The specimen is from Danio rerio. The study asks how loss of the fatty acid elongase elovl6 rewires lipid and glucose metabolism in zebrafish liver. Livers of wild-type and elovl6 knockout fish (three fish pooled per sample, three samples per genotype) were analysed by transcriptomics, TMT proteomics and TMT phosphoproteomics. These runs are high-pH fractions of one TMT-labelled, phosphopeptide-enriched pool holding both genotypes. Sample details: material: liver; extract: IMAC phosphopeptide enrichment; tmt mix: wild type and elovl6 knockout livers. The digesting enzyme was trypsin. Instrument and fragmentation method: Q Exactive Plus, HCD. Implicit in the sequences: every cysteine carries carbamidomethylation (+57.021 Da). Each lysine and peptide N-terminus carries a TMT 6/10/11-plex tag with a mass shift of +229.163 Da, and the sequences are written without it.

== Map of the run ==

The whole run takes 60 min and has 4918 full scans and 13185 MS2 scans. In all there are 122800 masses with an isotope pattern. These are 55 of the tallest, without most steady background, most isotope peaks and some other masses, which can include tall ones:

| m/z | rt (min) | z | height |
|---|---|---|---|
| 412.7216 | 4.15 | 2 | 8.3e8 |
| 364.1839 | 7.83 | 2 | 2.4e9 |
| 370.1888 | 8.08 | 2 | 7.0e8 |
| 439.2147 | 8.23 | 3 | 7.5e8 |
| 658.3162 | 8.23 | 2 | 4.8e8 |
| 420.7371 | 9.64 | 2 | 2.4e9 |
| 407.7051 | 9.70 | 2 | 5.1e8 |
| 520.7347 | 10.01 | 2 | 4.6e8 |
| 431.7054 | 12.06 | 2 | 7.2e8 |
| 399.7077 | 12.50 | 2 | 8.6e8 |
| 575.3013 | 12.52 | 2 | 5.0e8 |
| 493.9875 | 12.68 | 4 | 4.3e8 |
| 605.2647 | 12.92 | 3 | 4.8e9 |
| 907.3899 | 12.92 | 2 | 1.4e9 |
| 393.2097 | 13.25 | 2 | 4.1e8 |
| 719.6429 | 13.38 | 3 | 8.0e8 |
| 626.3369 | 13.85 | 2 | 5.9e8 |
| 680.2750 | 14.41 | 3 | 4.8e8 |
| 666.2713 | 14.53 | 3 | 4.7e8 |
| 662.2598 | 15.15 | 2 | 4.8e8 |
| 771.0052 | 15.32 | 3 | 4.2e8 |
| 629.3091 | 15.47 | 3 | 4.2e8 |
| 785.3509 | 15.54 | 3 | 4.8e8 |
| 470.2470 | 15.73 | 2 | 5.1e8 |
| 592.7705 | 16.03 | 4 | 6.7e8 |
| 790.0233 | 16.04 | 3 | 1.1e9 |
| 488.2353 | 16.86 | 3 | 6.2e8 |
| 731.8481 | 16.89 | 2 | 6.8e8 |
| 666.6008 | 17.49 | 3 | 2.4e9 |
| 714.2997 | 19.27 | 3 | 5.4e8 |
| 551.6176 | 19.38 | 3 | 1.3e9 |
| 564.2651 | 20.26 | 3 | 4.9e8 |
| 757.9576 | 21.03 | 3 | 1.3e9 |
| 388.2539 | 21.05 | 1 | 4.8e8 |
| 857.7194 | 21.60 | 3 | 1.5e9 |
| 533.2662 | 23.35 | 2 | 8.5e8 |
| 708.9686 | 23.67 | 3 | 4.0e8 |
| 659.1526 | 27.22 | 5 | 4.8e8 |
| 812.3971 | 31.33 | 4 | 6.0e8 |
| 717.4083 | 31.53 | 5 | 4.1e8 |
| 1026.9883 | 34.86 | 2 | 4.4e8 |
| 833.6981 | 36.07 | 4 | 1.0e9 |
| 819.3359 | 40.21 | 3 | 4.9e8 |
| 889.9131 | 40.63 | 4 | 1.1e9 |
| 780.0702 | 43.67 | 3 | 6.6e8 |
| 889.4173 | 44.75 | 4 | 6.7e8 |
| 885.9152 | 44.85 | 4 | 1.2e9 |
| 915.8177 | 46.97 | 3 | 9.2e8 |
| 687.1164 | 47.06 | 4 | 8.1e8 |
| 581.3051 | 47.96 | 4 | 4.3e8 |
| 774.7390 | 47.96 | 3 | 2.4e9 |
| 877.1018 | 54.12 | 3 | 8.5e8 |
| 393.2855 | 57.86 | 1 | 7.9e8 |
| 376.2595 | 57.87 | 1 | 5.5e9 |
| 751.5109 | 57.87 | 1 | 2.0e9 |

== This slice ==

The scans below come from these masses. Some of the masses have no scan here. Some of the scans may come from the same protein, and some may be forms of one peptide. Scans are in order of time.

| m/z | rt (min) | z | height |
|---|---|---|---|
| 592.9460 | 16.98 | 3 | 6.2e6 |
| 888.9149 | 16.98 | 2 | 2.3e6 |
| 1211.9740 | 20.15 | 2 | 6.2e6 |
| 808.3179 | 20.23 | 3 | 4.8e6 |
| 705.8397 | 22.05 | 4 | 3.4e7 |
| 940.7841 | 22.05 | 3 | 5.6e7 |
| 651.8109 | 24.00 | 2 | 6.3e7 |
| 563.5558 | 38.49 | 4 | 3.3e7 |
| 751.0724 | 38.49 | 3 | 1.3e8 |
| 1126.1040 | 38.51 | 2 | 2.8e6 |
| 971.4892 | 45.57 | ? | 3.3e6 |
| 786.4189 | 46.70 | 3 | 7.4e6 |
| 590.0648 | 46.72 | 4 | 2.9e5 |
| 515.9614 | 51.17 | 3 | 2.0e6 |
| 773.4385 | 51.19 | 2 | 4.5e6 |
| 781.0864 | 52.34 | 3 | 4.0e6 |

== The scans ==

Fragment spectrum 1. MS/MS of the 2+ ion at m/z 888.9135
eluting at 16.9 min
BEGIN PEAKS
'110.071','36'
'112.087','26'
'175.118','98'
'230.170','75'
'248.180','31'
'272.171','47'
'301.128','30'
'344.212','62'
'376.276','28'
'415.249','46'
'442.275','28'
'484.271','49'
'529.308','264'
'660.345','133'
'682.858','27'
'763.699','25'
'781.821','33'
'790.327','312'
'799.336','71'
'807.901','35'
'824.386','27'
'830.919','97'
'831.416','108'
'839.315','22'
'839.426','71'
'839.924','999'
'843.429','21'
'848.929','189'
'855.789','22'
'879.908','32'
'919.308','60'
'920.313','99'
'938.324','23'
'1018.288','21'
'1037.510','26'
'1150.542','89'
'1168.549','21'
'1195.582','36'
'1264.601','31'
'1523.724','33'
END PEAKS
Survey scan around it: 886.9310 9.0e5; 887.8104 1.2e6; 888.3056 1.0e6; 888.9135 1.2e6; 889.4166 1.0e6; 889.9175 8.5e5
Call: NAS(ph)ASGHQADSPLGR
P(correct): 98%
Not ruled out: none
From: FERM, ARHGEF and pleckstrin domain-containing protein 1 (farp1, A0A8M6Z6P5)
Ions assigned: 839.92: p-98^2, 529.31: y5, 175.12: y1, 1150.54: b10-98, 230.17: tag ion, 344.21: b1, 484.27: b3-98, 415.25: b2, 1195.58: y12, 110.07: imm. H, 879.91: p-18^2, 1264.60: y13-98, 442.28: y4, 112.09: imm. R-17, 1037.51: y10, 843.43: y8

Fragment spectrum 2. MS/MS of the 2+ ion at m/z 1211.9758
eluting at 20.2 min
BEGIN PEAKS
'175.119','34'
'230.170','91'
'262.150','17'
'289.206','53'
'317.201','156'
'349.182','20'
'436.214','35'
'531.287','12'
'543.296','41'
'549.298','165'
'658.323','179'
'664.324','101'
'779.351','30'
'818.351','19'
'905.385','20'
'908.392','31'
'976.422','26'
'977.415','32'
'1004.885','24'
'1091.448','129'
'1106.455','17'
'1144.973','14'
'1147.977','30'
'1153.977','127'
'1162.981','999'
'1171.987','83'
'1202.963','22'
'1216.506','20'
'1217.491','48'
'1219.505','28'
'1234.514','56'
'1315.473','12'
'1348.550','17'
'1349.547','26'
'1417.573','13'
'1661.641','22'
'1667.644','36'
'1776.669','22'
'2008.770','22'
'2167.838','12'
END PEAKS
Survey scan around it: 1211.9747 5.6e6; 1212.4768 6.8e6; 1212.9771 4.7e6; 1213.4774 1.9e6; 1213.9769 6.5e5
Call: SPEDCSADQES(ph)EDDLSSSR
P(correct): 99%
Not ruled out: none
From: FERM, ARHGEF and pleckstrin domain-containing protein 1 (farp1, A0A8M6Z6P5)
Ions assigned: 1162.98: p-98^2, 658.32: b4, 549.30: y5, 317.20: b1, 1091.45: b8, 664.32: y6, 230.17: tag ion, 1234.51: y11-98, 289.21: a1, 543.30: b3, 1667.64: y15-98, 436.21: y4, 175.12: y1, 977.42: y9-98, 908.39: y8, 779.35: y7, 1219.51: b9, 976.42: b7, 1349.55: y12-98, 1004.89: y18-98^2, 2008.77: y18-98, 1776.67: b14-98, 1202.96: p-18^2, 1661.64: b13-98, 349.18: y3, 905.39: b6, 818.35: b5, 1106.46: y10-98, 1348.55: b10, 262.15: y2, 1417.57: b11-98, 531.29: y5-18, 1315.47: y11-17

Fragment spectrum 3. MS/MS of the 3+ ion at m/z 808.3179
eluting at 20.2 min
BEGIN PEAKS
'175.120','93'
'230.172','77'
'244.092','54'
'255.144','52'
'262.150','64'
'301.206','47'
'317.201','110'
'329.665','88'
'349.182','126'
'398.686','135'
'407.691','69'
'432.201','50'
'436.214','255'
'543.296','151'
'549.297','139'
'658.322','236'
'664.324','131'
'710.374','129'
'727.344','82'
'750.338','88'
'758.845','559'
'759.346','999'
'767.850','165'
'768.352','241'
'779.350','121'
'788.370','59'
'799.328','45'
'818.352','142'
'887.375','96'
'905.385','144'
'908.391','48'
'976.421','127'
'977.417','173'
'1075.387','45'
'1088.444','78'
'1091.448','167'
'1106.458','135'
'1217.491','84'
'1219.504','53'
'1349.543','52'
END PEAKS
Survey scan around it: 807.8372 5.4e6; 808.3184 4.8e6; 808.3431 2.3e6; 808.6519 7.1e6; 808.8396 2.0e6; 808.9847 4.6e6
Same neutral mass as scan 2, in a different charge state and at about the same time. Shared peaks include scan 2's y1, y2, y3, y4, y5, y6, y7 and y8.
Call: SPEDCSADQES(ph)EDDLSSSR
P(correct): 99%
Not ruled out: none
From: FERM, ARHGEF and pleckstrin domain-containing protein 1 (farp1, A0A8M6Z6P5)
Ions assigned: 436.21: y4, 658.32: b4, 977.42: y9-98, 1091.45: b8, 543.30: b3, 905.39: b6, 818.35: b5, 549.30: y5, 1106.46: y10-98, 664.32: y6, 976.42: b7, 349.18: y3, 779.35: y7, 317.20: b1, 887.38: b6-18, 175.12: y1, 230.17: tag ion, 262.15: y2, 244.09: int DQ, 1219.50: b9, 1349.54: y12-98, 908.39: y8, 1075.39: y9

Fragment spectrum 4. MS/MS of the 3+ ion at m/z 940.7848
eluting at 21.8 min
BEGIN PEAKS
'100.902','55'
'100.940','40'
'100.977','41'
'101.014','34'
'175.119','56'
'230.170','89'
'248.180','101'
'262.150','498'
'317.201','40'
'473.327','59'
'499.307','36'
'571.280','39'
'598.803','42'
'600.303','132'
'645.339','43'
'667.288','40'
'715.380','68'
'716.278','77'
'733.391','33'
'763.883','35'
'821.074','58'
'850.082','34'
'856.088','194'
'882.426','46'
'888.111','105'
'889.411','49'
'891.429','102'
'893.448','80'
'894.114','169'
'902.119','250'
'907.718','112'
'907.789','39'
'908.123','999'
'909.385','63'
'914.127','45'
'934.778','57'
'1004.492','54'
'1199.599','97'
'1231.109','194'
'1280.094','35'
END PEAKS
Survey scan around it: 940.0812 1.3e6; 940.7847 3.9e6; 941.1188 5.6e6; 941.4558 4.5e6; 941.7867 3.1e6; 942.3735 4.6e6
Call: SLS(ph)TDTARPEQEPSSTPRPPDSR
P(correct): 55%
Not ruled out: SLST(ph)DTARPEQEPSSTPRPPDSR [15%]; SLSTDT(ph)ARPEQEPSSTPRPPDSR [15%]; S(ph)LSTDTARPEQEPSSTPRPPDSR [5%]
Localization is not certain.
From: Testis-expressed protein 2 isoform X1 (tex2, A0AC58IZU5)
Ions assigned (top candidate): 908.12: p-98^3, 262.15: y2, 1231.11: b21-98^2, 230.17: tag ion, 715.38: b5-98, 934.78: p-18^3, 175.12: y1, 1004.49: y18^2, 598.80: y11^2, 317.20: b1, 571.28: y5, 499.31: b3-98, 763.88: b12-98^2, 1280.09: b21^2

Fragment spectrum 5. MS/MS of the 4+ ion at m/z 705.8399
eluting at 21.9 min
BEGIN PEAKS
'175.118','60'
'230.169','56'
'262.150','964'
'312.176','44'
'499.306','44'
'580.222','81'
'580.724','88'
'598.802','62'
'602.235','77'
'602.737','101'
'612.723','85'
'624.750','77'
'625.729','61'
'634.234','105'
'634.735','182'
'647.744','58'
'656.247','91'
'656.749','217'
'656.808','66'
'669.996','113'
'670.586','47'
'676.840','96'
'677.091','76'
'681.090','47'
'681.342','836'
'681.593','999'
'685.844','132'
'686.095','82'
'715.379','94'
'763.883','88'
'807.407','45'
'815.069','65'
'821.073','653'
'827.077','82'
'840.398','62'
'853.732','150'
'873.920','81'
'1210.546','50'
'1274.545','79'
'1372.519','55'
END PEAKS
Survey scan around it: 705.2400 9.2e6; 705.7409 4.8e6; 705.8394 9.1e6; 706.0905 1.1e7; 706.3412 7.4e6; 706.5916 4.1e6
Call: SLS(ph)TDTARPEQEPSSTPRPPDSR
P(correct): 40%
Not ruled out: S(ph)LSTDTARPEQEPSSTPRPPDSR [40%]; SLST(ph)DTARPEQEPSSTPRPPDSR [5%]; none of these [15%]
Localization is not certain.
From: Testis-expressed protein 2 isoform X1 (tex2, A0AC58IZU5)
Ions assigned (top candidate): 681.59: p-98^4 isotope, 262.15: y2, 681.34: p-98^4, 853.73: b21^3, 670.00: y18^3, 715.38: b5-98, 763.88: b12-98^2, 840.40: y15^2, 598.80: y11^2, 175.12: y1, 230.17: tag ion, 807.41: y7-17, 499.31: b3-98

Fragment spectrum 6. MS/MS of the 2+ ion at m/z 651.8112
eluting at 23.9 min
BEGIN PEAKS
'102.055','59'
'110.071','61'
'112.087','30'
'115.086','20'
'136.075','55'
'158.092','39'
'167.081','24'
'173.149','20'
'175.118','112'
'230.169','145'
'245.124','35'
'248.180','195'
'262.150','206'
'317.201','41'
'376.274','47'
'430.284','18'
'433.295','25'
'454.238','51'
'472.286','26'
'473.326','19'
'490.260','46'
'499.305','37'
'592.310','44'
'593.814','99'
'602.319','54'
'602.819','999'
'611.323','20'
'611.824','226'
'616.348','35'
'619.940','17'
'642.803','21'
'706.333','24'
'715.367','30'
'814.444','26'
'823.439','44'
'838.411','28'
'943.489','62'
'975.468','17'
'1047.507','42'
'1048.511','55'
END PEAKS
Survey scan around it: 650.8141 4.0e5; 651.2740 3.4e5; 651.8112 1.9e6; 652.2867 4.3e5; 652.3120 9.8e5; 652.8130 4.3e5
Call: SLS(ph)SEVESR
P(correct): 98%
Not ruled out: none
From: Testis-expressed protein 2 isoform X1 (tex2, A0AC58IZU5)
Ions assigned: 602.82: p-98^2, 262.15: y2, 230.17: tag ion, 175.12: y1, 943.49: b7-98, 102.06: imm. E, 490.26: y4, 317.20: b1, 158.09: y1-17, 499.31: b3-98, 245.12: y2-17, 112.09: imm. R-17, 814.44: b6-98, 706.33: y6, 642.80: p-18^2, 430.28: b2

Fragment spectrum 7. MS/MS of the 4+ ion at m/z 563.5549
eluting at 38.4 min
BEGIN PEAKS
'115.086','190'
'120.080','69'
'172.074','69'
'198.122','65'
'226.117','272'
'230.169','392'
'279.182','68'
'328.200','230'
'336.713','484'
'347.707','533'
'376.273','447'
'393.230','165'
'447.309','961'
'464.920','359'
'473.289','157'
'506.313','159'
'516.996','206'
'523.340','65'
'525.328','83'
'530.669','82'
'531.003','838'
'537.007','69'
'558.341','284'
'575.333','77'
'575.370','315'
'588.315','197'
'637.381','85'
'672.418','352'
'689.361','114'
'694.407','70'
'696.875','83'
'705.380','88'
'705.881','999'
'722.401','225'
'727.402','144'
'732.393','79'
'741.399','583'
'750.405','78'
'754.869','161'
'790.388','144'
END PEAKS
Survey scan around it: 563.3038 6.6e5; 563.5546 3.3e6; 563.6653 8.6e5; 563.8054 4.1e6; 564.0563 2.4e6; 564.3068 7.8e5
Call: YLS(ph)FTDKDAPQAK
P(correct): 95%
Not ruled out: YLSFT(ph)DKDAPQAK [5%]
Localization is not certain.
From: non-specific serine/threonine protein kinase (pak2a, Q6DG42)
Ions assigned (top candidate): 705.88: b8-98^2, 447.31: y2, 741.40: b9-98^2, 336.71: y4^2, 376.27: y1, 230.17: tag ion, 672.42: y4, 575.37: y3, 558.34: y3-17, 226.12: int PQ, 328.20: y4-17^2, 722.40: b4-98, 588.32: int DKD, 393.23: b1, 754.87: b8^2, 506.31: b2, 473.29: int DK, 790.39: b9^2, 689.36: int TDKD, 575.33: b3-98, 120.08: imm. F, 198.12: int PQ-28

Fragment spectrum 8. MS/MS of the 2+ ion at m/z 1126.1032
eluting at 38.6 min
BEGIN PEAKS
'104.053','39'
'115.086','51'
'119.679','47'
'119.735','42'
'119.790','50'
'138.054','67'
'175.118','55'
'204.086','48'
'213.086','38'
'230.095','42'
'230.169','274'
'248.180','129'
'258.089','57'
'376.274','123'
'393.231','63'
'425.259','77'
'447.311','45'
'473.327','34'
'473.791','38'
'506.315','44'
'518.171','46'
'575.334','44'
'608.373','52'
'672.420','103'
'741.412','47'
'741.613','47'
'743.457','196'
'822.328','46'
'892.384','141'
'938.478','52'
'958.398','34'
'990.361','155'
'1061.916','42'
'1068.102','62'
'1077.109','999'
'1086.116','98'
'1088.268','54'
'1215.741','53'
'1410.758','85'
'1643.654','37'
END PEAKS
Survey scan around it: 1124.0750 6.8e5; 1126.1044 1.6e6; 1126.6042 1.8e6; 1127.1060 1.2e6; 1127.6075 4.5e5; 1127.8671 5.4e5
Same neutral mass as scan 7, in a different charge state and at about the same time. The peaks in common include that scan's b1, b2, y1, y2 and y4.
Call: YLS(ph)FTDKDAPQAK
P(correct): 95%
Not ruled out: none
From: non-specific serine/threonine protein kinase (pak2a, Q6DG42)
Ions assigned: 1077.11: p-98^2, 230.17: tag ion, 743.46: y5, 376.27: y1, 672.42: y4, 1410.76: b8-98, 393.23: b1, 1215.74: y7, 608.37: y7^2, 447.31: y2, 506.32: b2, 575.33: b3-98

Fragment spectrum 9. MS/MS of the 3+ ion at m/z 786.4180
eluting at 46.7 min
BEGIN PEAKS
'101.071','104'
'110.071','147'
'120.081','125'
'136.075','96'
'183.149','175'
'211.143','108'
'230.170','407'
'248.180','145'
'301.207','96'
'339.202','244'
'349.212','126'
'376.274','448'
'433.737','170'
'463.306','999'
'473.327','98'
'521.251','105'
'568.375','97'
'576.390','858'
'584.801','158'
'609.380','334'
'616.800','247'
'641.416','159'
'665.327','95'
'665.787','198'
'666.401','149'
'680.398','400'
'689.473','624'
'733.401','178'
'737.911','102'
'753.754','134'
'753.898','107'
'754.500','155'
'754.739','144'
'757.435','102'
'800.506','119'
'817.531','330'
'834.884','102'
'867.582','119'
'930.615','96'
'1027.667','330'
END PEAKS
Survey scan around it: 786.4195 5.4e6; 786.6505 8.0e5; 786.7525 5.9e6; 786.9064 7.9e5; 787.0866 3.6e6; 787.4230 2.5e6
Call: RLS(ph)EVM(ox)CEPLQLLSK
P(correct): 99%
Not ruled out: none
From: Testis-expressed protein 2 isoform X1 (tex2, A0AC58IZU5)
Ions assigned: 463.31: y2, 576.39: y3, 689.47: y4, 376.27: y1, 230.17: tag ion, 1027.67: y7, 817.53: y5, 616.80: b8-98^2, 339.20: int PLQ, 665.79: b8^2, 183.15: int PL-28, 753.75: p-98^3, 349.21: b4-98^2, 800.51: y5-17, 211.14: int PL, 521.25: b6^2, 101.07: imm. Q, 834.88: b11^2, 568.38: b3-98, 930.62: y6, 665.33: b9-98^2

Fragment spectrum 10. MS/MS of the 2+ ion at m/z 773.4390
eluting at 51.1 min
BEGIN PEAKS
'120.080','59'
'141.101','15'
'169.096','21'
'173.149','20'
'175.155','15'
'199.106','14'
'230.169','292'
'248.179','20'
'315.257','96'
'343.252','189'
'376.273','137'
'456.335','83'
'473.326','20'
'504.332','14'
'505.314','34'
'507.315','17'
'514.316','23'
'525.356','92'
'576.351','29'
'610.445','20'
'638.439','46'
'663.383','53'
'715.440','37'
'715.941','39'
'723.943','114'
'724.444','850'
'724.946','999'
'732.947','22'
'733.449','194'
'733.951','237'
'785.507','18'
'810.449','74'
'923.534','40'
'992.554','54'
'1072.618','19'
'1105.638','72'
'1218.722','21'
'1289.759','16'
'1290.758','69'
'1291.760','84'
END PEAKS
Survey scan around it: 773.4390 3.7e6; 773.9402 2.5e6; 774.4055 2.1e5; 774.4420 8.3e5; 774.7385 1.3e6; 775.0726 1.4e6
Call: IIS(ph)IFSAEK
P(correct): 99%
Not ruled out: none
From: non-specific serine/threonine protein kinase (pak2a, Q6DG42)
Ions assigned: 724.95: p-98^2 isotope, 724.44: p-98^2, 230.17: tag ion, 343.25: b1, 376.27: y1, 315.26: a1, 525.36: b3-98, 456.34: b2, 810.45: y5, 1105.64: y8-98, 120.08: imm. F, 992.55: y7-98, 663.38: y4, 638.44: b4-98, 923.53: y6, 505.31: y2, 576.35: y3, 1072.62: b8-98, 785.51: b5-98

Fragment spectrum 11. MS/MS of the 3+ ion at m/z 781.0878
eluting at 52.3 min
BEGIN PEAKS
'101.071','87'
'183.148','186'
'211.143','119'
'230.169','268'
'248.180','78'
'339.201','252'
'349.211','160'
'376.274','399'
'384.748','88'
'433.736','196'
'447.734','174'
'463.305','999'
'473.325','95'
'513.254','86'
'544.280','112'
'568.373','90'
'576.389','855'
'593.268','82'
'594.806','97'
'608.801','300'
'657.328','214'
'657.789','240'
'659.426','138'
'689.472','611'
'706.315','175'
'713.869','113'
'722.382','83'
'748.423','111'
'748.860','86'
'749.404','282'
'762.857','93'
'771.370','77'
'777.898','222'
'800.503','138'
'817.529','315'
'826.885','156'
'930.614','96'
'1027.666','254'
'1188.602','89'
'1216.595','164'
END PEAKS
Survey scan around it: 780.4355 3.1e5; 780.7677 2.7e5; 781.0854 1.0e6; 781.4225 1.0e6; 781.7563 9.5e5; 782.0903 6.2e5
Relative to scan 9, the neutral mass is about 15.99 Da lighter. The peaks in common include that scan's y1, y2, y3, y4, y5, y6 and y7. Moved by the same mass, divided by the ion's charge: scan 9's b6^2 to 513.25, b8^2 to 657.79, b11^2 to 826.89.
Call: RLS(ph)EVMCEPLQLLSK
P(correct): 99%
Not ruled out: none
From: Testis-expressed protein 2 isoform X1 (tex2, A0AC58IZU5)
Ions assigned: 463.31: y2, 576.39: y3, 689.47: y4, 376.27: y1, 817.53: y5, 608.80: b8-98^2, 230.17: tag ion, 1027.67: y7, 339.20: int PLQ, 657.79: b8^2, 777.90: b11-98^2, 657.33: b9-98^2, 183.15: int PL-28, 706.32: b9^2, 447.73: b5^2, 1216.60: b8-98, 349.21: b4-98^2, 826.89: b11^2, 800.50: y5-17, 211.14: int PL, 713.87: b10-98^2, 544.28: b7-98^2, 748.42: p-98^3, 930.61: y6, 762.86: b10^2, 568.37: b3-98, 101.07: imm. Q, 513.25: b6^2, 593.27: b7^2

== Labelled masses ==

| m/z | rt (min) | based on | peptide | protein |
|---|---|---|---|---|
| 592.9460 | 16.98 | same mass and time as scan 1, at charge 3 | NAS(ph)ASGHQADSPLGR | farp1 |
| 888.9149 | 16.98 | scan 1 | NAS(ph)ASGHQADSPLGR | farp1 |
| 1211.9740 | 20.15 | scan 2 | SPEDCSADQES(ph)EDDLSSSR | farp1 |
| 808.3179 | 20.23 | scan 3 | SPEDCSADQES(ph)EDDLSSSR | farp1 |
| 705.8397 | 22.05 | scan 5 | SLS(ph)TDTARPEQEPSSTPRPPDSR (site uncertain) | tex2 |
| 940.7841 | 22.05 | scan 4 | SLS(ph)TDTARPEQEPSSTPRPPDSR (site uncertain) | tex2 |
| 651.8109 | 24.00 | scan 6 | SLS(ph)SEVESR | tex2 |
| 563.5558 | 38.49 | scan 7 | YLS(ph)FTDKDAPQAK (site uncertain) | pak2a |
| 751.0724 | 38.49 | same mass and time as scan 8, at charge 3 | YLS(ph)FTDKDAPQAK | pak2a |
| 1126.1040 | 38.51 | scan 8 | YLS(ph)FTDKDAPQAK | pak2a |
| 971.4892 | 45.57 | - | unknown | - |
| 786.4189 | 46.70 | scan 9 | RLS(ph)EVM(ox)CEPLQLLSK | tex2 |
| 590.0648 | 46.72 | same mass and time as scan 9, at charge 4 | RLS(ph)EVM(ox)CEPLQLLSK | tex2 |
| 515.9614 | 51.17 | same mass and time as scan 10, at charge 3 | IIS(ph)IFSAEK | pak2a |
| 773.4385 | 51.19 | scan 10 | IIS(ph)IFSAEK | pak2a |
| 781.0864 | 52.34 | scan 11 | RLS(ph)EVMCEPLQLLSK | tex2 |

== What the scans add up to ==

- Scans 1, 2 and 3: 2 peptides of FERM, ARHGEF and pleckstrin domain-containing protein 1 (farp1, A0A8M6Z6P5). These scans cover residues 395-409 and 875-893 of its 1041 residues.
- Scans 4, 5, 6, 9 and 11: 3 peptides of Testis-expressed protein 2 isoform X1 (tex2, A0AC58IZU5). These scans cover residues 165-173, 195-217 and 270-284 of its 1070 residues.
- Scans 7, 8 and 10: 2 peptides of non-specific serine/threonine protein kinase (pak2a, Q6DG42). These scans cover residues 54-62 and 141-153 of its 517 residues.